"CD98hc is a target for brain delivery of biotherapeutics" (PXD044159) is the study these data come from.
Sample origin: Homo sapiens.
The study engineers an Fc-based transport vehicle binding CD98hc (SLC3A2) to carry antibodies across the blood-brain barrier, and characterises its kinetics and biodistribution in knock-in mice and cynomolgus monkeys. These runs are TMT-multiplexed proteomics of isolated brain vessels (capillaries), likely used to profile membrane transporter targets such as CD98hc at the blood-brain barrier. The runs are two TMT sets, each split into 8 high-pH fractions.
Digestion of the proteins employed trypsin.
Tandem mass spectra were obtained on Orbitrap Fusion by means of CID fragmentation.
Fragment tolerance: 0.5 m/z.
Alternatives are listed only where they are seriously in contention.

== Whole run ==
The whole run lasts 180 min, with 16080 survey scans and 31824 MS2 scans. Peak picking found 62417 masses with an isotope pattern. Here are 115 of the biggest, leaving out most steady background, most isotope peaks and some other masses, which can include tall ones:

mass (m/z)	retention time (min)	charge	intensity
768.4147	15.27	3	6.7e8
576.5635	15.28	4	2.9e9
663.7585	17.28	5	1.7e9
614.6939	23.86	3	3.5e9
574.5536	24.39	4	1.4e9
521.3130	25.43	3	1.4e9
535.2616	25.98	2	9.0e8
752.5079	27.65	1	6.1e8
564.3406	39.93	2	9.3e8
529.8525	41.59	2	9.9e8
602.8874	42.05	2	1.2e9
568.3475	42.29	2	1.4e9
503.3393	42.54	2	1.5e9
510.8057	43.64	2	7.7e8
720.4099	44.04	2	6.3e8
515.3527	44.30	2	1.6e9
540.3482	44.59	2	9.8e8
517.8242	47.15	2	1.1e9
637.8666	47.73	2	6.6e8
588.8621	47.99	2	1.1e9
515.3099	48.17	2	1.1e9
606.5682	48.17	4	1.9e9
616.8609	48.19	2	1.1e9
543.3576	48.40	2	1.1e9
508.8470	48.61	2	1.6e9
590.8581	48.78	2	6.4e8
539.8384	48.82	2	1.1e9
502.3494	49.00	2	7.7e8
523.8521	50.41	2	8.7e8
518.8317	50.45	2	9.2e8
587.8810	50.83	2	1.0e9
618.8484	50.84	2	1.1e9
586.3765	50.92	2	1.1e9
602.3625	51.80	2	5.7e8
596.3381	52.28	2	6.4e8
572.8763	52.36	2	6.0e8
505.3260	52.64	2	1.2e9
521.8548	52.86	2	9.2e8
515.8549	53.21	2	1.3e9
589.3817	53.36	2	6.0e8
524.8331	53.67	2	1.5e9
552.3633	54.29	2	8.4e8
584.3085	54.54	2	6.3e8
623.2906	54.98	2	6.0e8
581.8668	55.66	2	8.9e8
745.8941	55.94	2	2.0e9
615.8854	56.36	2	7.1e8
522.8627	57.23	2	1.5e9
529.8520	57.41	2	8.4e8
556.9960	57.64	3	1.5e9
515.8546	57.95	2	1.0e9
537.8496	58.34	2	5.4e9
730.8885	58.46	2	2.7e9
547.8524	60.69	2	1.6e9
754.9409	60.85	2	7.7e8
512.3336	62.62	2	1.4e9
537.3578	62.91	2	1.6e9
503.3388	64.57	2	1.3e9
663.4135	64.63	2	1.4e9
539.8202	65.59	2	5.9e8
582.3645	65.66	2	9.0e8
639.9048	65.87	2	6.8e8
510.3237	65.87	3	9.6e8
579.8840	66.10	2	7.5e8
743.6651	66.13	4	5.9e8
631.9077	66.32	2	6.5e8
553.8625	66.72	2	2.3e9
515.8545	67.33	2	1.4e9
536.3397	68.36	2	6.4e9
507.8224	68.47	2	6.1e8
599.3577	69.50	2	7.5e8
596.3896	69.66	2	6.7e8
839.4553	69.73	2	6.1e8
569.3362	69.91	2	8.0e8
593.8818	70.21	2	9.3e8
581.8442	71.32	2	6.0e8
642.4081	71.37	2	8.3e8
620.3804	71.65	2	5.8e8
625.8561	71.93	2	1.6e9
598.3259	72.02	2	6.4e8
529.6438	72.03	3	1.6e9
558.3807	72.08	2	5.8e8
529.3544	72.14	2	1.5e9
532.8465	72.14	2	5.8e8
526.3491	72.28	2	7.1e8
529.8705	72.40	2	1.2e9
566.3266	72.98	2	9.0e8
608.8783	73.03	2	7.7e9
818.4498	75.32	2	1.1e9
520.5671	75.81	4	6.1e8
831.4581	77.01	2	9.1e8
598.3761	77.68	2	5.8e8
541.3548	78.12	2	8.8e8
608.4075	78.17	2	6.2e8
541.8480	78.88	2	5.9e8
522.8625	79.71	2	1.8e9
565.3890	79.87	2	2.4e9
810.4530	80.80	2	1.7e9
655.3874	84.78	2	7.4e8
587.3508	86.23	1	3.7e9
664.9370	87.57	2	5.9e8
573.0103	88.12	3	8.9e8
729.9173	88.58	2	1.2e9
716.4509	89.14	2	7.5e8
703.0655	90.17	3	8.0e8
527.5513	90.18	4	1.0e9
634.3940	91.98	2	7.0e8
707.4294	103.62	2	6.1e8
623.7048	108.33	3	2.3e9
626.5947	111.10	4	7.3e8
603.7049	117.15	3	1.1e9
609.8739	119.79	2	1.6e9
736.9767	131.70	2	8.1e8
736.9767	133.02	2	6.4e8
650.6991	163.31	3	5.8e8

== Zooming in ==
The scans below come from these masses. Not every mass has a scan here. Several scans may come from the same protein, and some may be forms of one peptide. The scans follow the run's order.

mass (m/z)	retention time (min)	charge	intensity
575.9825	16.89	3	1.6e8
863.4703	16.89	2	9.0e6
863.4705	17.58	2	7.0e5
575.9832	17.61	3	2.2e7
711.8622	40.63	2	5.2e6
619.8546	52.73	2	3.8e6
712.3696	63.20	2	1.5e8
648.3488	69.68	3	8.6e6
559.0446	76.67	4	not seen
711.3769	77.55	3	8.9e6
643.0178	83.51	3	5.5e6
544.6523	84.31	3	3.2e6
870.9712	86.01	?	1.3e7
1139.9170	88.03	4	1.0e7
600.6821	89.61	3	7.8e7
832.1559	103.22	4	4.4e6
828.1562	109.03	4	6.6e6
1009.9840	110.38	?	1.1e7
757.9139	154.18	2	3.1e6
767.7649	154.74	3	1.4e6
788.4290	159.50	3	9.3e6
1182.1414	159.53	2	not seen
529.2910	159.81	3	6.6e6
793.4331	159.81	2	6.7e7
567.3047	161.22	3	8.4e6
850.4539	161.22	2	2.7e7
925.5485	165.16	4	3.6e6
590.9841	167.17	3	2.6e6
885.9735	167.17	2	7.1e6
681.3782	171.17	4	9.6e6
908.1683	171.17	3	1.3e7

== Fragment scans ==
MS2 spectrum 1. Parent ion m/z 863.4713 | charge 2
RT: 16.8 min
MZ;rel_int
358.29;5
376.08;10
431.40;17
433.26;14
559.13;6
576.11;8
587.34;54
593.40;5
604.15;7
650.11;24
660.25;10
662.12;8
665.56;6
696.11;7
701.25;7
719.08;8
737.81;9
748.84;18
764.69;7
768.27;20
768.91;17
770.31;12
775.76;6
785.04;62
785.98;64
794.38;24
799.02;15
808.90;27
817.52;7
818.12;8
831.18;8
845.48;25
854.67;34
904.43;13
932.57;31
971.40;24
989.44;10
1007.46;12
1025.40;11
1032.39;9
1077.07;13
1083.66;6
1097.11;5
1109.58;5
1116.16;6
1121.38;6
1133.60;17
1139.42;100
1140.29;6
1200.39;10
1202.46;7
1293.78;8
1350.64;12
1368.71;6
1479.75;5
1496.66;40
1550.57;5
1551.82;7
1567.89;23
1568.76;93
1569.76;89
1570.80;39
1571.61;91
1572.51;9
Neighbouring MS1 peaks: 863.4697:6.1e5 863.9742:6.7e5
Matched peaks: 376.08 = y_1 +K(tmt), 433.26 = y_2 +G, 593.40 = y_3 +C(cam), 650.11 = y_4 +G, 794.38 = y_6 +GS, 1025.40 = y_8 +C(cam)A, 1139.42 = y_10 +GG, 587.34 = b_1 +(tmt)-K(tmt), 701.25 = b_3 +GG, 932.57 = b_5 +C(cam)A, 989.44 = b_6 +G, 1133.60 = b_8 +SG, 1293.78 = b_9 +C(cam), 1350.64 = b_10 +G, 358.29 = y_1-H2O, 1007.46 = y_8-H2O, 1121.38 = y_10-H2O, 971.40 = b_6-H2O, 904.43 = a_5, 854.67 = precursor-H2O++, 1140.29 = y_10 M+1
Suggested sequence: (tmt)-K(tmt)GGC(cam)AGSGC(cam)GK(tmt)
Est. probability: 0.99
Protein: Collagen alpha-1(IV) chain (COL4A1, P02462)

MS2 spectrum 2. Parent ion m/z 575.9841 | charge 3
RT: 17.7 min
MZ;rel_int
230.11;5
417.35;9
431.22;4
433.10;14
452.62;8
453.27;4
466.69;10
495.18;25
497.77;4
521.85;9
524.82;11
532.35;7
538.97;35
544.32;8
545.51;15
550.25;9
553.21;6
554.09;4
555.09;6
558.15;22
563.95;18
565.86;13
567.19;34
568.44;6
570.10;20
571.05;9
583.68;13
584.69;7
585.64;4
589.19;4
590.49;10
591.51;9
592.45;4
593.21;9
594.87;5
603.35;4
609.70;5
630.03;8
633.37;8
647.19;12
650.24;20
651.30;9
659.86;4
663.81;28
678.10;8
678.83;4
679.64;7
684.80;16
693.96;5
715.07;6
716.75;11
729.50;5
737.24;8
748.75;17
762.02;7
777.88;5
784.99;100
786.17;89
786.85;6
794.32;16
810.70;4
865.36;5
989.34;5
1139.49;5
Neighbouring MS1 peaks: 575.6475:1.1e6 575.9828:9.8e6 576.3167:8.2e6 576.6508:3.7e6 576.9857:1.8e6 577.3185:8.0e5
The same neutral mass as scan 1, in a different charge state. The peaks in common include that scan's b_6, y_3, y_4, y_6 and y_10.
Matched peaks: 593.21 = y_3 +C(cam)GK(tmt), 650.24 = y_4 +G, 737.24 = y_5 +S, 794.32 = y_6 +G, 865.36 = y_7 +A, 1139.49 = y_10 +GGC(cam), 431.22 = b_4++, 466.69 = b_5++ +A, 989.34 = b_6 +G, 495.18 = b_6++, 538.97 = b_7++ +S, 567.19 = b_8++ +G, 647.19 = b_9++ +C(cam), 558.15 = b_8-H2O++, 433.10 = y_2 or y_7++, 651.30 = y_4 M+1
Suggested sequence: (tmt)-K(tmt)GGC(cam)AGSGC(cam)GK(tmt)
Est. probability: 0.99
Protein: Collagen alpha-1(IV) chain (COL4A1, P02462)

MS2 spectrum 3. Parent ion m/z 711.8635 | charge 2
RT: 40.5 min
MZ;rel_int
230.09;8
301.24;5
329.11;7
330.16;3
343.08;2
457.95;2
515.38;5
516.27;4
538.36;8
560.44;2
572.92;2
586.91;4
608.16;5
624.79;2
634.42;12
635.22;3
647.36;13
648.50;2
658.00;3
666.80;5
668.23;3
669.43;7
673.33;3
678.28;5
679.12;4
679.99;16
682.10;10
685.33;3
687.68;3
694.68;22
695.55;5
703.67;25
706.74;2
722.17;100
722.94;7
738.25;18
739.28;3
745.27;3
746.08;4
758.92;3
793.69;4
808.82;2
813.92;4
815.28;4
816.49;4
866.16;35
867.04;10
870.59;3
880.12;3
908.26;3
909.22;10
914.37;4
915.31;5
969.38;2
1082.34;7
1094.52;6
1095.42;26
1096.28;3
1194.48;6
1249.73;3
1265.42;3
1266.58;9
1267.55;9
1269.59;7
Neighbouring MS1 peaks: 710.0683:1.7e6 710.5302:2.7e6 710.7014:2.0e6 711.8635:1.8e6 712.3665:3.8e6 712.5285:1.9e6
Matched peaks: 608.16 = y_5, 745.27 = y_6 +H, 908.26 = y_7 +Y, 1094.52 = y_8 +W, 329.11 = b_1 +(tmt)-V, 515.38 = b_2 +W, 678.28 = b_3 +Y, 815.28 = b_4 +H, 914.37 = b_5 +V, 301.24 = a_1, 703.67 = precursor-NH3++
Suggested sequence: (tmt)-VWYHVC(cam)SSR
Est. probability: 0.90
Protein: ATP-dependent RNA helicase DDX1 (DDX1, Q92499)

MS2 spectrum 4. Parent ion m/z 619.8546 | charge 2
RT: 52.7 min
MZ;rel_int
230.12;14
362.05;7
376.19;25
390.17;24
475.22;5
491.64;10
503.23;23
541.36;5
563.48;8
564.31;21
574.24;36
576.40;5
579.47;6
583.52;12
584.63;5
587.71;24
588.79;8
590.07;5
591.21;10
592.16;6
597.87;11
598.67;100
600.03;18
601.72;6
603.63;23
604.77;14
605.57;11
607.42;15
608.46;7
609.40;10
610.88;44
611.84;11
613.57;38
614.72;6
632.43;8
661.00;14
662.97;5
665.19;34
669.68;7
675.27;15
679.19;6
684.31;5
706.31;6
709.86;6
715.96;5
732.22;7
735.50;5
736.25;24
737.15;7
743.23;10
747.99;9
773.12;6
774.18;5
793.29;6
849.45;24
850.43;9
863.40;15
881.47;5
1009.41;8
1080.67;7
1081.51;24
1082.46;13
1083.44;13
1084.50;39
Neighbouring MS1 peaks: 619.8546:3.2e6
Matched peaks: 376.19 = y_1 +K(tmt), 564.31 = y_3 +GM, 665.19 = y_4 +T, 736.25 = y_5 +A, 849.45 = y_6 +L, 390.17 = b_1 +(tmt)-C(cam), 503.23 = b_2 +L, 574.24 = b_3 +A, 675.27 = b_4 +T, 732.22 = b_5 +G, 863.40 = b_6 +M, 362.05 = a_1, 475.22 = a_2, 610.88 = precursor-H2O++, 737.15 = y_5 M+1, 850.43 = y_6 M+1
Suggested sequence: (tmt)-C(cam)LATGMK(tmt)
Est. probability: 0.99
Protein: Retinoic acid receptor RXR-beta (RXRB, P28702)

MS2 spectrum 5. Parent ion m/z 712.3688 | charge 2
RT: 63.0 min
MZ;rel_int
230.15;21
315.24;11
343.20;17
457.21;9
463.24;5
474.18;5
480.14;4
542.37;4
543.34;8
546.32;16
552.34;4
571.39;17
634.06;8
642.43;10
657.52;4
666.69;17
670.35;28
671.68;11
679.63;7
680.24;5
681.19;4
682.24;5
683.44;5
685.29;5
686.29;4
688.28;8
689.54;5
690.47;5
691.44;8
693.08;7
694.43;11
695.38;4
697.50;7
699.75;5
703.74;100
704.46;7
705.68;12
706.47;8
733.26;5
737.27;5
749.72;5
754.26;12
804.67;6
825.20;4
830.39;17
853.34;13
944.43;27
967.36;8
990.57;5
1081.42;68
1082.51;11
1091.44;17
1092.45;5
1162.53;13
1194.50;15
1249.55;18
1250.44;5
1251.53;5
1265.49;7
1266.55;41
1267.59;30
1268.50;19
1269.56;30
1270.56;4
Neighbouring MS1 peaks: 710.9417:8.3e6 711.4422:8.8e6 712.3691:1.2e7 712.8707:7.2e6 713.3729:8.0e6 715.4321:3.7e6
Matched peaks: 480.14 = y_4, 754.26 = y_6 +C(cam)N, 853.34 = y_7 +V, 967.36 = y_8 +N, 1081.42 = y_9 +N, 343.20 = b_1 +(tmt)-I, 457.21 = b_2 +N, 571.39 = b_3 +N, 670.35 = b_4 +V, 830.39 = b_5 +C(cam), 944.43 = b_6 +N, 1091.44 = b_7 +F, 1162.53 = b_8 +A, 1249.55 = b_9 +S, 463.24 = y_4-NH3, 737.27 = y_6-NH3, 315.24 = a_1, 543.34 = a_3, 642.43 = a_4, 703.74 = precursor-H2O++, 1082.51 = y_9 M+1, 1092.45 = b_7 M+1, 1250.44 = b_9 M+1
Suggested sequence: (tmt)-INNVC(cam)NFASR
Est. probability: 0.99
Protein: Collagen alpha-1(IV) chain (COL4A1, P02462) (or a close relative)

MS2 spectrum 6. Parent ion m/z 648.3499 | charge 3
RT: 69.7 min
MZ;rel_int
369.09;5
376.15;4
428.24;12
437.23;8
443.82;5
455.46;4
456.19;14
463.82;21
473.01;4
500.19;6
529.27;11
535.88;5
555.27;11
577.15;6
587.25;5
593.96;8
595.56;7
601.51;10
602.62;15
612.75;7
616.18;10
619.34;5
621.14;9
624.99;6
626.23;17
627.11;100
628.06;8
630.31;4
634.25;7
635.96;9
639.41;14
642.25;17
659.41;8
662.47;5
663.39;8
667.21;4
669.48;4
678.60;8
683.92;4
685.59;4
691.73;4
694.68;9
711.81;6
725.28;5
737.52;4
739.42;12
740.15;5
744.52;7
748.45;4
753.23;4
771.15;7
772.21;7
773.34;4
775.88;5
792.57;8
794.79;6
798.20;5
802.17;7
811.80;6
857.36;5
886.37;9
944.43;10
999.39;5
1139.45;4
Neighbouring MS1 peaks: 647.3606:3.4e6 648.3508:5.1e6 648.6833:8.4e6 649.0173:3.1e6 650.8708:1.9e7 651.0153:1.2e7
Matched peaks: 369.09 = y_3 +HGR, 456.19 = y_4 +S, 555.27 = y_5 +V, 626.23 = y_6 +A, 739.42 = y_7 +L, 886.37 = y_8 +M(ox), 443.82 = y_8++, 500.19 = y_9++ +L, 535.88 = y_10++ +A, 587.25 = b_4, 944.43 = b_8, 529.27 = b_9++ +L, 602.62 = b_10++ +M(ox), 659.41 = b_11++ +L, 694.68 = b_12++ +A, 463.82 = b_8-H2O++, 593.96 = b_10-H2O++
Suggested sequence: (tmt)-ASQAGQTALM(ox)LAVSHGR
Est. probability: 0.99
Protein: KN motif and ankyrin repeat domain-containing protein 2 (KANK2, Q63ZY3) (or a close relative)

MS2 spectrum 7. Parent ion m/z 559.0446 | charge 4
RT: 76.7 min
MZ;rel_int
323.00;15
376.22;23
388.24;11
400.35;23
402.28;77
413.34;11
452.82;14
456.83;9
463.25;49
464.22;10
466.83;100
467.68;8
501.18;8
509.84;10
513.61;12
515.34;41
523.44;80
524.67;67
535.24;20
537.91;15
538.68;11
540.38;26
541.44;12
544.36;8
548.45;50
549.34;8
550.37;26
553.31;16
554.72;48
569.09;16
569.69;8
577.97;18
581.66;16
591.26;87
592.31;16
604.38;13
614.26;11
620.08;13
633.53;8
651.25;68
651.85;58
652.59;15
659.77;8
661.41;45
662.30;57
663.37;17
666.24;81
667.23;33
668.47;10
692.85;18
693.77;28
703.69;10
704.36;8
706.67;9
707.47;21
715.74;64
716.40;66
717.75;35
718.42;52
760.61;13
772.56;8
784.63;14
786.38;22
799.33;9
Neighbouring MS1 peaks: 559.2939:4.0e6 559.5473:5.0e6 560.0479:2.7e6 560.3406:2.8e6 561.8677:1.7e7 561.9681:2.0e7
Matched peaks: 376.22 = y_1 +K(tmt), 463.25 = y_2 +S, 591.26 = y_3 +Q, 662.30 = y_4 +A, 799.33 = y_5 +H, 577.97 = y_8++ +QNL, 651.25 = y_9++ +F, 715.74 = y_10++ +E, 523.44 = y_11+++ +H, 535.24 = b_3 +(tmt)-FSA, 666.24 = b_4 +M, 402.28 = b_5++ +H, 466.83 = b_6++ +E, 540.38 = b_7++ +F, 604.38 = b_8++ +Q, 661.41 = b_9++ +N, 717.75 = b_10++ +L, 786.38 = b_11++ +H, 548.45 = b_12+++ +A, 554.72 = precursor-H2O++++, 592.31 = y_3 M+1, 663.37 = y_4 M+1, 667.23 = b_4 M+1
Suggested sequence: (tmt)-FSAMHEFQNLHAQSK(tmt)
Est. probability: 0.99
Protein: Glycogen [starch] synthase, muscle (GYS1, P13807)

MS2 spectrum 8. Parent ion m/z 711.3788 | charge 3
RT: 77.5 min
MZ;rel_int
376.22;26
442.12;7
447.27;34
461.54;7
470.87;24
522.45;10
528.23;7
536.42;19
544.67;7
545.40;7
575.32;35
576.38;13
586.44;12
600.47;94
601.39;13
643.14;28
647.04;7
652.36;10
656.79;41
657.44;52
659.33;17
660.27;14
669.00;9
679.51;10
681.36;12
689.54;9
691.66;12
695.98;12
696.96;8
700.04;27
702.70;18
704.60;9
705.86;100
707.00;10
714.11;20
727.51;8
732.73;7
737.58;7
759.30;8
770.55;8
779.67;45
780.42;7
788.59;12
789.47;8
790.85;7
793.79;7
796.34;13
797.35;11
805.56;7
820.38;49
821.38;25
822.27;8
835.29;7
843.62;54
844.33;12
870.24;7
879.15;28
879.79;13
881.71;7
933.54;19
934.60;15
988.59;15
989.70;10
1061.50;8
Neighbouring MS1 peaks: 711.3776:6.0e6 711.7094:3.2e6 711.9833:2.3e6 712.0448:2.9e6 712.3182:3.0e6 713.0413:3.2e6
Matched peaks: 376.22 = y_1 +K(tmt), 447.27 = y_2 +A, 575.32 = y_3 +Q, 820.38 = y_5 +NM, 933.54 = y_6 +I, 1061.50 = y_7 +Q, 669.00 = y_10++ +SGM, 737.58 = y_11++ +H, 528.23 = b_4, 659.33 = b_5 +M, 796.34 = b_6 +H, 442.12 = b_7++ +S, 470.87 = b_8++ +G, 536.42 = b_9++ +M, 600.47 = b_10++ +Q, 656.79 = b_11++ +I, 714.11 = b_12++ +N, 779.67 = b_13++ +M, 843.62 = b_14++ +Q, 879.15 = b_15++ or y_14-H2O++, 576.38 = y_3 M+1, 821.38 = y_5 M+1
Suggested sequence: (tmt)-AGAVMHSGMQINMQAK(tmt)
Est. probability: 0.99
Protein: Isoform ZAKbeta of Mitogen-activated protein kinase kinase kinase 20 (MAP3K20, Q9NYL2-2)

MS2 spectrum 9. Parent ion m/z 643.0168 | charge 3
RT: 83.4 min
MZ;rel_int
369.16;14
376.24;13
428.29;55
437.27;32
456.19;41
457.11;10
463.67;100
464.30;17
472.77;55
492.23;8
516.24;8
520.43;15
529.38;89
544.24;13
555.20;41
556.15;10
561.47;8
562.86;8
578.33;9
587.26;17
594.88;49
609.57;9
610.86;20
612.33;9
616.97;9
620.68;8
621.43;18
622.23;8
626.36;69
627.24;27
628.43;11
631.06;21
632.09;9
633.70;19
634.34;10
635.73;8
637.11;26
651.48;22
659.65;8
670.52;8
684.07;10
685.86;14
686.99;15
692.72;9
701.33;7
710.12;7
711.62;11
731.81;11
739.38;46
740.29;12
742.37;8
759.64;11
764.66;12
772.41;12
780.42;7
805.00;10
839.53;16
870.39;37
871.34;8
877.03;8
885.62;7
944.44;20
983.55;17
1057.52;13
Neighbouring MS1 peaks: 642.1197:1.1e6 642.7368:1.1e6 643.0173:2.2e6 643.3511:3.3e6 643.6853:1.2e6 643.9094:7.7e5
Against scan 6, this peptide measures about 16.00 Da lighter. Recurring here: that scan's b_4, b_8, b_9++, y_3, y_4, y_5, y_6 and y_7. Shifted by that mass, divided by the ion's charge: scan 6's b_10++ to 594.88, b_11++ to 651.48, b_12++ to 686.99, y_8 to 870.39, y_9++ to 492.23.
Matched peaks: 369.16 = y_3 +HGR, 456.19 = y_4 +S, 555.20 = y_5 +V, 626.36 = y_6 +A, 739.38 = y_7 +L, 870.39 = y_8 +M, 983.55 = y_9 +L, 492.23 = y_9++, 578.33 = y_11++ +TA, 516.24 = b_3 +(tmt)-ASQ, 587.26 = b_4 +A, 772.41 = b_6 +GQ, 437.27 = b_7++ +T, 944.44 = b_8 +A, 472.77 = b_8++, 1057.52 = b_9 +L, 529.38 = b_9++, 594.88 = b_10++ +M, 651.48 = b_11++ +L, 686.99 = b_12++ +A, 780.42 = b_14++ +VS, 877.03 = b_16++ +HG, 463.67 = b_8-H2O++, 520.43 = b_9-H2O++, 839.53 = b_15-H2O++, 637.11 = precursor-H2O+++, 457.11 = y_4 M+1, 556.15 = y_5 M+1, 740.29 = y_7 M+1, 871.34 = y_8 M+1
Suggested sequence: (tmt)-ASQAGQTALMLAVSHGR
Est. probability: 0.99
Protein: KN motif and ankyrin repeat domain-containing protein 2 (KANK2, Q63ZY3) (or a close relative)

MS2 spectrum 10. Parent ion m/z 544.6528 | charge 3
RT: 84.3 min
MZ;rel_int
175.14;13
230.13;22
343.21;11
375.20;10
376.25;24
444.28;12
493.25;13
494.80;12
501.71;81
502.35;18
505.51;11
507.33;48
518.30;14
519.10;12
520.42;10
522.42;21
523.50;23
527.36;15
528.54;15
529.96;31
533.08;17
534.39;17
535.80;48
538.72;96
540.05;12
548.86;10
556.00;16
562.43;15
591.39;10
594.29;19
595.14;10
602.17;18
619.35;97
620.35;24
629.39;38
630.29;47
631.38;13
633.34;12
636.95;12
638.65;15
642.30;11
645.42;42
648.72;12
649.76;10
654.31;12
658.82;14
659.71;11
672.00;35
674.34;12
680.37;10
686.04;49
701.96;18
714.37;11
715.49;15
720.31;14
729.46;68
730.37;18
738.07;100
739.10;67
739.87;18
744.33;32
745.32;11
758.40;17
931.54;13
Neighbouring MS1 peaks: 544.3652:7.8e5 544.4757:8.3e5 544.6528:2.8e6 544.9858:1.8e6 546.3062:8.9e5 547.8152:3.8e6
Matched peaks: 175.14 = y_1 +R, 375.20 = y_3 +IS, 522.42 = y_4 +F, 619.35 = y_5 +P, 501.71 = y_8++ +NIR, 645.42 = y_11++ +TGE, 343.21 = b_1 +(tmt)-I, 444.28 = b_2 +T, 630.29 = b_4 +GE, 744.33 = b_5 +N, 507.33 = b_7++ +IR, 556.00 = b_8++ +P, 629.39 = b_9++ +F, 686.04 = b_10++ +I, 729.46 = b_11++ +S, 538.72 = precursor-H2O+++, 620.35 = y_5 M+1, 631.38 = b_4 M+1, 745.32 = b_5 M+1
Suggested sequence: (tmt)-ITGENIRPFISR
Est. probability: 0.99
Protein: Collagen alpha-1(IV) chain (COL4A1, P02462)

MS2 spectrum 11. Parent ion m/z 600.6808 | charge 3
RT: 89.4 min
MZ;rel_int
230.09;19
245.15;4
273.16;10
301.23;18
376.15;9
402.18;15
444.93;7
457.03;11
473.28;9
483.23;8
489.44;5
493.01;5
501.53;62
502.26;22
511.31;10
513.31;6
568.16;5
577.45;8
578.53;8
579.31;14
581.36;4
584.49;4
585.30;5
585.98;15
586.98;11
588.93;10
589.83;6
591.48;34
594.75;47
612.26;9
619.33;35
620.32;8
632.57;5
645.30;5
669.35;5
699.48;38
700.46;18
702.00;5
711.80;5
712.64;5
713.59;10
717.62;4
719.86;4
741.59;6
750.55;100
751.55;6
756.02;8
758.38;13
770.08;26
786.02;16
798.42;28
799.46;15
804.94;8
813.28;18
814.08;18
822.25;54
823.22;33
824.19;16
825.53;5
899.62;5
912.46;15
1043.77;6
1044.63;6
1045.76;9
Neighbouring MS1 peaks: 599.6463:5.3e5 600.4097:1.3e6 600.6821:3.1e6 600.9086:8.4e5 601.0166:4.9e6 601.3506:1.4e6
Against scan 10, the neutral mass is about 168.08 Da heavier. Shared peaks include that scan's y_5, y_8++ and y_11++. Moved by the same mass, divided by the ion's charge: scan 10's b_1 to 511.31 (b_3 here), b_2 to 612.26 (b_4 here), b_4 to 798.42 (b_6 here), b_5 to 912.46 (b_7 here), b_7++ to 591.48 (b_9++ here).
Matched peaks: 619.33 = y_5, 444.93 = y_7++ +IR, 501.53 = y_8++ +N, 645.30 = y_11++ +TGE, 702.00 = y_12++ +I, 750.55 = y_13++ +P, 301.23 = b_1 +(tmt)-A, 511.31 = b_3 +PI, 612.26 = b_4 +T, 669.35 = b_5 +G, 798.42 = b_6 +E, 912.46 = b_7 +N, 457.03 = b_7++, 513.31 = b_8++ +I, 591.48 = b_9++ +R, 713.59 = b_11++ +PF, 770.08 = b_12++ +I, 813.28 = b_13++ +S, 245.15 = y_2-NH3, 758.38 = y_6-NH3, 585.98 = y_10-H2O++, 273.16 = a_1, 483.23 = a_3, 620.32 = y_5 M+1, 799.46 = b_6 M+1
Suggested sequence: (tmt)-APITGENIRPFISR
Est. probability: 0.99
Protein: Collagen alpha-1(IV) chain (COL4A1, P02462)

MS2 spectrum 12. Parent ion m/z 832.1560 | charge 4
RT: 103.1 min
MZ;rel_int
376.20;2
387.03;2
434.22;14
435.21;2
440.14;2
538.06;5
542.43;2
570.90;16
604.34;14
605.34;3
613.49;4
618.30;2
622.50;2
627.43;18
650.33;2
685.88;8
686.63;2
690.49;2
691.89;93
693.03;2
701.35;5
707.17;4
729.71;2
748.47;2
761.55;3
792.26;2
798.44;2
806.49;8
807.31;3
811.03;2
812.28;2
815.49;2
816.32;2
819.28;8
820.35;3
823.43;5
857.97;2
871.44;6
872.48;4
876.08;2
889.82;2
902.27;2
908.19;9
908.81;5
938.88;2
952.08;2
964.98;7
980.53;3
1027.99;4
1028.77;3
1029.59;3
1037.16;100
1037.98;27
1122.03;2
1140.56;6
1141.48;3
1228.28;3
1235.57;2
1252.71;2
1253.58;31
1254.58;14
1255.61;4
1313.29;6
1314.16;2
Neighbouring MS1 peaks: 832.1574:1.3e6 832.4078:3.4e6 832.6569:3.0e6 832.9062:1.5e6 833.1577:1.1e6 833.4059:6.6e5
Matched peaks: 806.49 = y_15++, 952.08 = y_18++ +SM(ox)G, 980.53 = y_19++ +G, 1037.16 = y_20++ +P(ox), 691.89 = y_20+++, 1228.28 = y_24++, 1313.29 = y_26++ +P(ox)G, 434.22 = b_2 +(tmt)-GF, 604.34 = b_4 +P(ox)G, 701.35 = b_5 +P, 871.44 = b_7 +P(ox)G, 1140.56 = b_10 +PDG, 570.90 = b_10++, 1253.58 = b_11 +L, 627.43 = b_11++, 618.30 = y_5-NH3, 1027.99 = y_20-H2O++, 1235.57 = b_11-H2O, 908.19 = y_27+++ or y_17++, 435.21 = b_2 M+1, 605.34 = b_4 M+1, 872.48 = b_7 M+1, 1141.48 = b_10 M+1, 1254.58 = b_11 M+1
Suggested sequence: (tmt)-GFP(ox)GPP(ox)GPDGLP(ox)GSM(ox)GPP(ox)GTP(ox)SVDHGFLVTR
Est. probability: 0.25
Competing matches: (tmt)-GFP(ox)GPP(ox)GPDGLP(ox)GSM(ox)GP(ox)P(ox)GTPSVDHGFLVTR (0.10); something else (0.65)
Protein: Collagen alpha-1(IV) chain (COL4A1, P02462), if the peptide is right

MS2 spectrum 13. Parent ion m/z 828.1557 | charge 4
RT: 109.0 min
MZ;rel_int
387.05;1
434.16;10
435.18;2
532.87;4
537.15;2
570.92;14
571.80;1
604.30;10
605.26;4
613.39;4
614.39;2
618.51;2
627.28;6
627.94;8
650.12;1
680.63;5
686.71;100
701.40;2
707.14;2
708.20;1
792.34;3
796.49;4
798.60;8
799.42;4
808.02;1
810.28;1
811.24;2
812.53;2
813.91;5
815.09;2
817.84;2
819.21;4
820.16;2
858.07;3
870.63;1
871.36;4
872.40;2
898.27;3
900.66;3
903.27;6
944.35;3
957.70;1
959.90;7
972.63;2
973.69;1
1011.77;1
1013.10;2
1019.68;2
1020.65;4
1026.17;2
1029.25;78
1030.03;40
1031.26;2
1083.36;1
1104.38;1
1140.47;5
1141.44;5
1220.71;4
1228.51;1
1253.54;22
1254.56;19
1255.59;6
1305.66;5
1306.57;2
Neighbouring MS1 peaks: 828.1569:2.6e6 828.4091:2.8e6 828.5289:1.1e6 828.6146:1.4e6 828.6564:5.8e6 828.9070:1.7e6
Matched peaks: 798.60 = y_15++, 972.63 = y_19++, 1029.25 = y_20++ +P(ox), 686.71 = y_20+++, 434.16 = b_2 +(tmt)-GF, 604.30 = b_4 +P(ox)G, 701.40 = b_5 +P, 871.36 = b_7 +P(ox)G, 1140.47 = b_10 +PDG, 570.92 = b_10++, 1253.54 = b_11 +L, 817.84 = y_16-H2O++, 435.18 = b_2 M+1, 605.26 = b_4 M+1, 872.40 = b_7 M+1, 1254.56 = b_11 M+1
Suggested sequence: (tmt)-GFP(ox)GPP(ox)GPDGLP(ox)GSM(ox)GP(ox)PGTPSVDHGFLVTR
Est. probability: 0.35
Competing matches: something else (0.65)
Protein: Collagen alpha-1(IV) chain (COL4A1, P02462), if the peptide is right

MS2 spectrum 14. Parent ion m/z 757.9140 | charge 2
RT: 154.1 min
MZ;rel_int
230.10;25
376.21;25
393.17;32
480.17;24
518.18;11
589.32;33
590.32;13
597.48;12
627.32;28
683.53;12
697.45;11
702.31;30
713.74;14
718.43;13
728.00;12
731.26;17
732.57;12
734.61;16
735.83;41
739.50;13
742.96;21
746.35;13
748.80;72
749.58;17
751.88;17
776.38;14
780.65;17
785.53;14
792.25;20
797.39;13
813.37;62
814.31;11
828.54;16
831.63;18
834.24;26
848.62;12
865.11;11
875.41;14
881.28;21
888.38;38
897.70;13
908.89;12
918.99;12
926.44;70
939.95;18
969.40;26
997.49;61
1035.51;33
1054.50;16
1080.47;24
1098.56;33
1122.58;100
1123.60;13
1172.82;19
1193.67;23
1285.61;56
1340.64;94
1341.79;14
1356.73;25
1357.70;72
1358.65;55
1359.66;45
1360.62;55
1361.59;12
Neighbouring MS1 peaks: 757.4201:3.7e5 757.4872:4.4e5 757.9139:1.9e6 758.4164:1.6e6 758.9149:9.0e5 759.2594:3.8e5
Matched peaks: 518.18 = y_4, 589.32 = y_5 +A, 702.31 = y_6 +L, 888.38 = y_7 +W, 1035.51 = y_8 +F, 1122.58 = y_9 +S, 393.17 = b_1 +(tmt)-Y, 480.17 = b_2 +S, 627.32 = b_3 +F, 813.37 = b_4 +W, 926.44 = b_5 +L, 997.49 = b_6 +A, 1098.56 = b_7 +T, 1340.64 = b_9 +IE, 1080.47 = b_7-H2O, 1193.67 = b_8-H2O, 748.80 = precursor-H2O++, 590.32 = y_5 M+1, 814.31 = b_4 M+1, 1123.60 = y_9 M+1, 1341.79 = b_9 M+1
Suggested sequence: (tmt)-YSFWLATIER
Est. probability: 0.99
Protein: Collagen alpha-1(IV) chain (COL4A1, P02462)

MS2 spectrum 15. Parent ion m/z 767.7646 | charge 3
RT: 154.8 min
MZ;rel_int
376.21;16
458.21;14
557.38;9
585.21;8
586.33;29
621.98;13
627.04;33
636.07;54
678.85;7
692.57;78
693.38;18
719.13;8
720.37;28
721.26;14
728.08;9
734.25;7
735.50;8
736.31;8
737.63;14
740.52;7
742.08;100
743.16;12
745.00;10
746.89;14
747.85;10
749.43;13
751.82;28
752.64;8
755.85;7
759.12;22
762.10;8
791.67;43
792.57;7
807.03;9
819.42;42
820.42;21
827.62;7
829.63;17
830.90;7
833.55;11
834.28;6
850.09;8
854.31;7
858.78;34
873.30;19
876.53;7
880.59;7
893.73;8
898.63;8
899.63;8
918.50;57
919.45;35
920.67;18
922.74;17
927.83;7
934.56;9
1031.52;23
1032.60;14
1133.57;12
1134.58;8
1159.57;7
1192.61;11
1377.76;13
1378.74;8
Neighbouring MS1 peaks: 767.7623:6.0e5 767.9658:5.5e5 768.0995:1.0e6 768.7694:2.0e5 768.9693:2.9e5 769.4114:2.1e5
Matched peaks: 458.21 = y_4, 557.38 = y_5 +V, 720.37 = y_6 +Y, 819.42 = y_7 +V, 918.50 = y_8 +V, 1031.52 = y_9 +L, 585.21 = y_10++ +H, 858.78 = y_15++, 586.33 = b_3 +(tmt)-LQD, 749.43 = b_4 +Y, 1133.57 = b_8, 636.07 = b_9++ +H, 692.57 = b_10++ +L, 742.08 = b_11++ +V, 791.67 = b_12++ +V, 873.30 = b_13++ +Y, 922.74 = b_14++ +V, 627.04 = b_9-H2O++, 762.10 = precursor-H2O+++, 721.26 = y_6 M+1, 820.42 = y_7 M+1, 919.45 = y_8 M+1, 1032.60 = y_9 M+1, 1134.58 = b_8 M+1
Suggested sequence: (tmt)-LQDYPSLSHLVVYVPSVR
Est. probability: 0.99
Protein: GPI inositol-deacylase (PGAP1, Q75T13)

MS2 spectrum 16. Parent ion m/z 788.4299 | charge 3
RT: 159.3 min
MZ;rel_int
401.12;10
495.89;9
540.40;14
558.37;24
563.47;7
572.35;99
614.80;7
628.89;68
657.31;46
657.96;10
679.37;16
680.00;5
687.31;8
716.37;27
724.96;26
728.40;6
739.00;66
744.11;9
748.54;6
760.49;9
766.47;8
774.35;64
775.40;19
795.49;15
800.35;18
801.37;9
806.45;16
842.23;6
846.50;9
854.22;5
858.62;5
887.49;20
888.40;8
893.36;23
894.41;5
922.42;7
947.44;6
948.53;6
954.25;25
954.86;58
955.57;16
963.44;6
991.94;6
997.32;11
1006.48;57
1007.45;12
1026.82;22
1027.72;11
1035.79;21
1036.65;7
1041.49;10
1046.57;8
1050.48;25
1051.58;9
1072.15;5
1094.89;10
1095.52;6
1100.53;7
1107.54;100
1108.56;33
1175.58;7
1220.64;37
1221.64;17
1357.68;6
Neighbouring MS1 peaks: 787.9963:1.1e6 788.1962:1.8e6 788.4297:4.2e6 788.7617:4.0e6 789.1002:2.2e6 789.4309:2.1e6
Matched peaks: 774.35 = y_6, 887.49 = y_7 +L, 1050.48 = y_8 +Y, 1107.54 = y_9 +G, 1220.64 = y_10 +L, 1357.68 = y_11 +H, 679.37 = y_11++, 558.37 = b_3 +(tmt)-EAQ, 893.36 = b_6 +TSF, 1006.48 = b_7 +L, 572.35 = b_8++ +H, 628.89 = b_9++ +L, 657.31 = b_10++ +G, 739.00 = b_11++ +Y, 795.49 = b_12++ +L, 1094.89 = b_17++, 728.40 = b_5-H2O, 775.40 = y_6 M+1, 888.40 = y_7 M+1, 1007.45 = b_7 M+1, 1051.58 = y_8 M+1, 1108.56 = y_9 M+1, 1221.64 = y_10 M+1
Suggested sequence: (tmt)-EAQTSFLHLGYLPNQLFR
Est. probability: 0.99
Protein: ATP-dependent RNA helicase DDX1 (DDX1, Q92499)

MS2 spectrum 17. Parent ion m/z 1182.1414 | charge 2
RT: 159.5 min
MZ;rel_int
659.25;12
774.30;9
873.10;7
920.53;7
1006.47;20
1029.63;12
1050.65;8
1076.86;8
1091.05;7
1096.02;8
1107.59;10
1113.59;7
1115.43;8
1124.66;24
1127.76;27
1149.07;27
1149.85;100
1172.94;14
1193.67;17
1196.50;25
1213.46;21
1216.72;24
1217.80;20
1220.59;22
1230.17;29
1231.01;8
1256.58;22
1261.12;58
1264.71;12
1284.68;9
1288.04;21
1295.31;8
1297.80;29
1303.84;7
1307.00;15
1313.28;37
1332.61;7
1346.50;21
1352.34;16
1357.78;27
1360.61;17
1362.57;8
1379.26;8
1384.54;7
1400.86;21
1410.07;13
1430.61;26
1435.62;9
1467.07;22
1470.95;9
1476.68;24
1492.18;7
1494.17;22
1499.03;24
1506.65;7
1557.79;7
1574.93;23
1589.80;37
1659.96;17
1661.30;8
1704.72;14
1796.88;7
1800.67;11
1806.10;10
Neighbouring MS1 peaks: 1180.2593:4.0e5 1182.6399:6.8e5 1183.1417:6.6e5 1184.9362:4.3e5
Same neutral mass as scan 16, at another charge and at about the same time. Recurring here: that scan's b_7, y_6, y_9, y_10 and y_11.
Matched peaks: 774.30 = y_6, 1107.59 = y_9 +GYL, 1220.59 = y_10 +L, 1357.78 = y_11 +H, 1704.72 = y_14 +SFL, 659.25 = b_4, 1006.47 = b_7 +SFL, 1256.58 = b_9 +HL, 1476.68 = b_11 +GY, 1589.80 = b_12 +L, 1172.94 = precursor-H2O++
Suggested sequence: (tmt)-EAQTSFLHLGYLPNQLFR
Est. probability: 0.99
Protein: ATP-dependent RNA helicase DDX1 (DDX1, Q92499)

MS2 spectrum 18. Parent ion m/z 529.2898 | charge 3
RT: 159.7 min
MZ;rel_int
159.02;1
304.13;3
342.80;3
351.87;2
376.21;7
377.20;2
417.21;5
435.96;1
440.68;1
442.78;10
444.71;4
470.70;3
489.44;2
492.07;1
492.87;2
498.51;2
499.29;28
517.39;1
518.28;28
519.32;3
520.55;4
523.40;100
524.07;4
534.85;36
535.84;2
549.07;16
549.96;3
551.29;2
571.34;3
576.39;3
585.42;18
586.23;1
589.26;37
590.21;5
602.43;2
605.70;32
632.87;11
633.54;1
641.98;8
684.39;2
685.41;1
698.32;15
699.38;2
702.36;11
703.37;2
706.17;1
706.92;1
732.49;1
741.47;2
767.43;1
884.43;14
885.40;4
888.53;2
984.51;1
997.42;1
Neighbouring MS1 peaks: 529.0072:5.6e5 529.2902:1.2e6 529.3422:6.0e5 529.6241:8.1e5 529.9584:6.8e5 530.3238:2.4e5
Against scan 14, the neutral mass is about 71.03 Da heavier. Shared peaks include that scan's y_4, y_5 and y_6. Moved by the same mass: scan 14's b_2 to 551.29 (b_3 here), b_3 to 698.32 (b_4 here), b_4 to 884.43 (b_5 here).
Matched peaks: 304.13 = y_2 +ER, 417.21 = y_3 +I, 518.28 = y_4 +T, 589.26 = y_5 +A, 702.36 = y_6 +L, 444.71 = y_7++ +W, 551.29 = b_3 +(tmt)-AYS, 698.32 = b_4 +F, 884.43 = b_5 +W, 442.78 = b_5++, 499.29 = b_6++ +L, 534.85 = b_7++ +A, 585.42 = b_8++ +T, 641.98 = b_9++ +I, 571.34 = y_5-H2O, 342.80 = y_6-H2O++, 576.39 = b_8-H2O++, 632.87 = b_9-H2O++, 519.32 = y_4 M+1, 590.21 = y_5 M+1, 699.38 = b_4 M+1, 703.37 = y_6 M+1, 885.40 = b_5 M+1
Suggested sequence: (tmt)-AYSFWLATIER
Est. probability: 0.99
Protein: Collagen alpha-1(IV) chain (COL4A1, P02462)

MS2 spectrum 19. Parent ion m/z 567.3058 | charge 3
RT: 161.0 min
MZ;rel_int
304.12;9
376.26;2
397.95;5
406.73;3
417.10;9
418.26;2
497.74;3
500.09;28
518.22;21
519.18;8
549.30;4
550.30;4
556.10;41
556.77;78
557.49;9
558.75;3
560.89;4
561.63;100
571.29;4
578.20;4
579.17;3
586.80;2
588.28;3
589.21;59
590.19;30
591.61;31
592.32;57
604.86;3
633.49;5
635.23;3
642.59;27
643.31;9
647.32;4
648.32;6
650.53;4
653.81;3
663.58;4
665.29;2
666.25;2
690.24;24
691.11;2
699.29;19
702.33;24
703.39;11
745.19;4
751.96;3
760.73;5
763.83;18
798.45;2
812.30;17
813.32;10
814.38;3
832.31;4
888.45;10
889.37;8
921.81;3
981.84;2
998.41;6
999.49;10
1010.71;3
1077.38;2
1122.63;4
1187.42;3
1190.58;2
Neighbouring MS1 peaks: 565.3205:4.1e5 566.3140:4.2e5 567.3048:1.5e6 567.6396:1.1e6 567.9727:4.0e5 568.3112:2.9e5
Against scan 18, this peptide measures about 114.05 Da heavier. Recurring here: scan 18's y_2, y_3, y_4, y_5 and y_6. Shifted by that mass, divided by the ion's charge: that scan's b_3 to 665.29 (b_4 here), b_4 to 812.30 (b_5 here), b_5 to 998.41 (b_6 here), b_6++ to 556.77 (b_7++ here), b_7++ to 591.61 (b_8++ here).
Matched peaks: 304.12 = y_2 +ER, 417.10 = y_3 +I, 518.22 = y_4 +T, 589.21 = y_5 +A, 702.33 = y_6 +L, 888.45 = y_7 +W, 1122.63 = y_9 +SF, 643.31 = y_10++ +Y, 578.20 = b_3 +(tmt)-NAY, 665.29 = b_4 +S, 812.30 = b_5 +F, 998.41 = b_6 +W, 556.77 = b_7++ +L, 591.61 = b_8++ +A, 642.59 = b_9++ +T, 699.29 = b_10++ +I, 763.83 = b_11++ +E, 571.29 = y_5-H2O, 647.32 = b_4-H2O, 648.32 = b_4-NH3, 550.30 = a_3, 500.09 = b_6++ or y_4-H2O, 418.26 = y_3 M+1, 519.18 = y_4 M+1, 590.19 = y_5 M+1, 703.39 = y_6 M+1, 813.32 = b_5 M+1
Suggested sequence: (tmt)-NAYSFWLATIER
Est. probability: 0.99
Protein: Collagen alpha-1(IV) chain (COL4A1, P02462)

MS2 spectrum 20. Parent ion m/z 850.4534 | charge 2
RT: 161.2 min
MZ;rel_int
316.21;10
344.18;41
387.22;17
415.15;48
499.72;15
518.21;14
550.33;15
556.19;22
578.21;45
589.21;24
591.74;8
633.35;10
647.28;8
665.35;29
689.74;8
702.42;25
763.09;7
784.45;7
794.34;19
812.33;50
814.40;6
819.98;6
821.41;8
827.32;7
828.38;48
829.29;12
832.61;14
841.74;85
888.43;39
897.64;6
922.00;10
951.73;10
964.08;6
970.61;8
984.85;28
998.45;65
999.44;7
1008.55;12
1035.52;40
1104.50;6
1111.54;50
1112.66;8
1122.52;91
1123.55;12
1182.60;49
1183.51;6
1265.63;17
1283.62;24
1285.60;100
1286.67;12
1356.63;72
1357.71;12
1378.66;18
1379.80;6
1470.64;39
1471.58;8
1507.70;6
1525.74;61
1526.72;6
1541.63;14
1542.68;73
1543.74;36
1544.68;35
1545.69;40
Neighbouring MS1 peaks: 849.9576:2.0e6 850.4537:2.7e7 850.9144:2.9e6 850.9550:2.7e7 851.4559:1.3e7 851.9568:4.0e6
Same neutral mass as scan 19, in a different charge state and at about the same time. The peaks in common include scan 19's b_4, b_5, b_6, y_4, y_5, y_6, y_7 and y_9.
Matched peaks: 518.21 = y_4, 589.21 = y_5 +A, 702.42 = y_6 +L, 888.43 = y_7 +W, 1035.52 = y_8 +F, 1122.52 = y_9 +S, 1285.60 = y_10 +Y, 1356.63 = y_11 +A, 344.18 = b_1 +(tmt)-N, 415.15 = b_2 +A, 578.21 = b_3 +Y, 665.35 = b_4 +S, 812.33 = b_5 +F, 998.45 = b_6 +W, 1111.54 = b_7 +L, 1182.60 = b_8 +A, 1283.62 = b_9 +T, 1525.74 = b_11 +IE, 1104.50 = y_9-H2O, 647.28 = b_4-H2O, 794.34 = b_5-H2O, 1265.63 = b_9-H2O, 1378.66 = b_10-H2O, 1507.70 = b_11-H2O, 316.21 = a_1, 387.22 = a_2, 550.33 = a_3, 784.45 = a_5, 841.74 = precursor-H2O++, 999.44 = b_6 M+1, 1112.66 = b_7 M+1, 1123.55 = y_9 M+1, 1183.51 = b_8 M+1, 1286.67 = y_10 M+1, 1357.71 = y_11 M+1, 1526.72 = b_11 M+1
Suggested sequence: (tmt)-NAYSFWLATIER
Est. probability: 0.99
Protein: Collagen alpha-1(IV) chain (COL4A1, P02462)

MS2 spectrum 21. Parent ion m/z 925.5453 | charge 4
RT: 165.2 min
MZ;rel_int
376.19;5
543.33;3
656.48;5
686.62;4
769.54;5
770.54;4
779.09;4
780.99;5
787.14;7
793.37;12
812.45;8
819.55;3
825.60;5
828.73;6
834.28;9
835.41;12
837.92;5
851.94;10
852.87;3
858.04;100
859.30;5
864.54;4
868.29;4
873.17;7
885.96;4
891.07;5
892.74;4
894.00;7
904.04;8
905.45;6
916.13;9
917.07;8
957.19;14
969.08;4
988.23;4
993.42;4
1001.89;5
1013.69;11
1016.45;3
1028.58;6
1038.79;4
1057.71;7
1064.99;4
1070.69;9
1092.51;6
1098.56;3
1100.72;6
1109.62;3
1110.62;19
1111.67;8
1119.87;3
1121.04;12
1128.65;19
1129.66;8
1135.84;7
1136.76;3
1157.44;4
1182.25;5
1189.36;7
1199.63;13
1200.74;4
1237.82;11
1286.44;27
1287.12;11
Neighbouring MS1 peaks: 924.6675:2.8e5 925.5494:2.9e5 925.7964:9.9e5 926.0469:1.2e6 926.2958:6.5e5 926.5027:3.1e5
Matched peaks: 376.19 = y_1 +K(tmt), 1199.63 = y_8, 835.41 = y_10++ +LK(tmt), 957.19 = y_12++ +NE, 1013.69 = y_13++ +L, 1121.04 = y_15++ +TI, 1189.36 = y_16++ +H, 793.37 = y_16+++, 1237.82 = y_17++ +P, 1286.44 = y_18++ +P, 858.04 = y_18+++, 543.33 = b_3 +(tmt)-ISI, 656.48 = b_4 +I, 769.54 = b_5 +I, 1057.71 = b_8 +NSS, 1128.65 = b_9 +A, 780.99 = b_13++, 894.00 = b_15++ +IL, 834.28 = b_19+++, 1110.62 = b_9-H2O, 1129.66 = b_9 M+1, 1200.74 = y_8 M+1
Suggested sequence: (tmt)-ISIIINSSAPPHTILNELK(tmt)PEQVEQLK(tmt)
Est. probability: 0.99
Protein: Nuclear RNA export factor 1 (NXF1, Q9UBU9)

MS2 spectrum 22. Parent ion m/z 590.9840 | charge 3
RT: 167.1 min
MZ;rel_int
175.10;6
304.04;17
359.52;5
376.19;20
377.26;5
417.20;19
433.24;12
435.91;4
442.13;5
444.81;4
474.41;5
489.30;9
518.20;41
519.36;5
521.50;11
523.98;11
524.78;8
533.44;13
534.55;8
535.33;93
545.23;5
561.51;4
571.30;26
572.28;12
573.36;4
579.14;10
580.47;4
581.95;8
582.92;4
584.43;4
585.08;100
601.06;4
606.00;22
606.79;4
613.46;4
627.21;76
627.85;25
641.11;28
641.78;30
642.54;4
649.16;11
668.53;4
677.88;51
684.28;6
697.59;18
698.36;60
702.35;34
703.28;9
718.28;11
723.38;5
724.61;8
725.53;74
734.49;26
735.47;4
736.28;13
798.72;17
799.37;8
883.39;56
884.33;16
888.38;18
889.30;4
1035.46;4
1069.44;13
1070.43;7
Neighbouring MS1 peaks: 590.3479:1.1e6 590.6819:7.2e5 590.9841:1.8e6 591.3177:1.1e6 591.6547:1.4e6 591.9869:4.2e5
Against scan 19, this peptide measures about 71.03 Da heavier. Shared peaks include that scan's y_2, y_3, y_4, y_6 and y_7. Moved by the same mass, divided by the ion's charge: scan 19's b_3 to 649.16 (b_4 here), b_4 to 736.28 (b_5 here), b_5 to 883.39 (b_6 here), b_6 to 1069.44 (b_7 here), b_8++ to 627.21 (b_9++ here).
Matched peaks: 175.10 = y_1 +R, 304.04 = y_2 +E, 417.20 = y_3 +I, 518.20 = y_4 +T, 702.35 = y_6 +LA, 888.38 = y_7 +W, 444.81 = y_7++, 1035.46 = y_8 +F, 649.16 = b_4, 736.28 = b_5 +S, 883.39 = b_6 +F, 442.13 = b_6++, 1069.44 = b_7 +W, 535.33 = b_7++, 627.21 = b_9++ +LA, 677.88 = b_10++ +T, 734.49 = b_11++ +I, 798.72 = b_12++ +E, 571.30 = y_5-H2O, 684.28 = y_6-H2O, 718.28 = b_5-H2O, 433.24 = b_6-H2O++, 725.53 = b_11-H2O++, 585.08 = precursor-H2O+++, 519.36 = y_4 M+1, 572.28 = y_5-H2O M+1, 703.28 = y_6 M+1, 884.33 = b_6 M+1, 889.30 = y_7 M+1, 1070.43 = b_7 M+1
Suggested sequence: (tmt)-ANAYSFWLATIER
Est. probability: 0.99
Protein: Collagen alpha-1(IV) chain (COL4A1, P02462)

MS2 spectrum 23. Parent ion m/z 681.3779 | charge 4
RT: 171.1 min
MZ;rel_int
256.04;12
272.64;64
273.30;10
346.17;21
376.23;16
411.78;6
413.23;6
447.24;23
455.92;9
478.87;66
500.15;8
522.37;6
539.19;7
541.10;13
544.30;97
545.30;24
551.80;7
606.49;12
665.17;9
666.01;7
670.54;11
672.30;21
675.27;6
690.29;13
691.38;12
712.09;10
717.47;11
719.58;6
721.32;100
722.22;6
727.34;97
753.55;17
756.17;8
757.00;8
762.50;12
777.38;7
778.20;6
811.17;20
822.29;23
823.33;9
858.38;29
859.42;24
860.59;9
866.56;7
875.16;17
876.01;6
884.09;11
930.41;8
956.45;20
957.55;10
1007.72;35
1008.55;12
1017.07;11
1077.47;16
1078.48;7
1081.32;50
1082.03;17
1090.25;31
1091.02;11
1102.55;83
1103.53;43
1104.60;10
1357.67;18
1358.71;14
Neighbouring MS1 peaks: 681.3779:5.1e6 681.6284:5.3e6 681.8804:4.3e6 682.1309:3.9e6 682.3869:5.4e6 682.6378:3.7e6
Matched peaks: 376.23 = y_1 +K(tmt), 447.24 = y_2 +A, 544.30 = y_3 +P, 272.64 = y_3++, 691.38 = y_4 +F, 859.42 = y_6 +PA, 956.45 = y_7 +P, 478.87 = y_7++, 522.37 = y_8++ +S, 606.49 = y_10++ +PA, 811.17 = y_15++, 690.29 = b_6, 858.38 = b_8 +PA, 1102.55 = b_10 +PF, 551.80 = b_10++, 1357.67 = b_13 +PGT, 884.09 = b_18++, 1090.25 = b_22++, 753.55 = y_14-H2O++, 672.30 = b_6-H2O, 670.54 = b_13-H2O++, 1007.72 = b_21-H2O++, 346.17 = y_4++ or b_6++, 762.50 = y_5 or y_14++, 545.30 = y_3 M+1, 860.59 = y_6 M+1, 957.55 = y_7 M+1, 1103.53 = b_10 M+1, 1358.71 = b_13 M+1
Suggested sequence: (ac)-AQVLHVPAPFPGTPGPASPPAFPAK(tmt)
Est. probability: 0.99
Protein: KN motif and ankyrin repeat domain-containing protein 2 (KANK2, Q63ZY3)

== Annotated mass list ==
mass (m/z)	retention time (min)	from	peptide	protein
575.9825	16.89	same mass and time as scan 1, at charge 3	(tmt)-K(tmt)GGC(cam)AGSGC(cam)GK(tmt)	COL4A1
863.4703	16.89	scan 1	(tmt)-K(tmt)GGC(cam)AGSGC(cam)GK(tmt)	COL4A1
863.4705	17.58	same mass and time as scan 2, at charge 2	(tmt)-K(tmt)GGC(cam)AGSGC(cam)GK(tmt)	COL4A1
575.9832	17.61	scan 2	(tmt)-K(tmt)GGC(cam)AGSGC(cam)GK(tmt)	COL4A1
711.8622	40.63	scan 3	(tmt)-VWYHVC(cam)SSR	DDX1
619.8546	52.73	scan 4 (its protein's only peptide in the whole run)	(tmt)-C(cam)LATGMK(tmt)	RXRB (rests on one peptide)
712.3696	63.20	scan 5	(tmt)-INNVC(cam)NFASR	COL4A1 (or a close relative)
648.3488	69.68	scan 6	(tmt)-ASQAGQTALM(ox)LAVSHGR	KANK2 (or a close relative)
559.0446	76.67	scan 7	(tmt)-FSAMHEFQNLHAQSK(tmt)	GYS1
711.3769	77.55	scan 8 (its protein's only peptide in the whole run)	(tmt)-AGAVMHSGMQINMQAK(tmt)	MAP3K20 (rests on one peptide)
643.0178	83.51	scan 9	(tmt)-ASQAGQTALMLAVSHGR	KANK2 (or a close relative)
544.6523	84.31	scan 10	(tmt)-ITGENIRPFISR	COL4A1
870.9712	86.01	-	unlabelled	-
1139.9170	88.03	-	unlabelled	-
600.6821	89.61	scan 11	(tmt)-APITGENIRPFISR	COL4A1
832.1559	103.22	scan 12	(tmt)-GFP(ox)GPP(ox)GPDGLP(ox)GSM(ox)GPP(ox)GTP(ox)SVDHGFLVTR (only a guess)	COL4A1, if the peptide is right
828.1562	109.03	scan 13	(tmt)-GFP(ox)GPP(ox)GPDGLP(ox)GSM(ox)GP(ox)PGTPSVDHGFLVTR (only a guess)	COL4A1, if the peptide is right
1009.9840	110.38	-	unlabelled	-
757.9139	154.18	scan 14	(tmt)-YSFWLATIER	COL4A1
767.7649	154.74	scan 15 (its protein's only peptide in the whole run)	(tmt)-LQDYPSLSHLVVYVPSVR	PGAP1 (rests on one peptide)
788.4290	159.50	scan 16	(tmt)-EAQTSFLHLGYLPNQLFR	DDX1
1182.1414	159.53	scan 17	(tmt)-EAQTSFLHLGYLPNQLFR	DDX1
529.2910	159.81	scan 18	(tmt)-AYSFWLATIER	COL4A1
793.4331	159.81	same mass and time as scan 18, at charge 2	(tmt)-AYSFWLATIER	COL4A1
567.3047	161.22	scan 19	(tmt)-NAYSFWLATIER	COL4A1
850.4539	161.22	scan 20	(tmt)-NAYSFWLATIER	COL4A1
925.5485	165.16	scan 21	(tmt)-ISIIINSSAPPHTILNELK(tmt)PEQVEQLK(tmt)	NXF1
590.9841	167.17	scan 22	(tmt)-ANAYSFWLATIER	COL4A1
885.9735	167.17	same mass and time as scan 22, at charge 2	(tmt)-ANAYSFWLATIER	COL4A1
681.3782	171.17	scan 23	(ac)-AQVLHVPAPFPGTPGPASPPAFPAK(tmt)	KANK2
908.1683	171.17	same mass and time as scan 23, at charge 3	(ac)-AQVLHVPAPFPGTPGPASPPAFPAK(tmt)	KANK2

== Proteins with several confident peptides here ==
- Scans 1, 2, 5, 10, 11, 14, 18, 19, 20 and 22: 8 peptides of Collagen alpha-1(IV) chain (COL4A1, P02462). These scans cover residues 28-38, 1507-1516, 1534-1547 and 1626-1638 of its 1669 residues. 1 of the peptides could also come from a close relative. Scans 12 and 13 may belong here too.
- Scans 3, 16 and 17: 2 peptides of ATP-dependent RNA helicase DDX1 (DDX1, Q92499). These scans cover residues 626-634 and 721-738 of its 740 residues.
- Scans 6, 9 and 23: 2 peptides of KN motif and ankyrin repeat domain-containing protein 2 (KANK2, Q63ZY3). These scans cover residues 2-26 and 735-751 of its 851 residues. 1 of the peptides could also come from a close relative.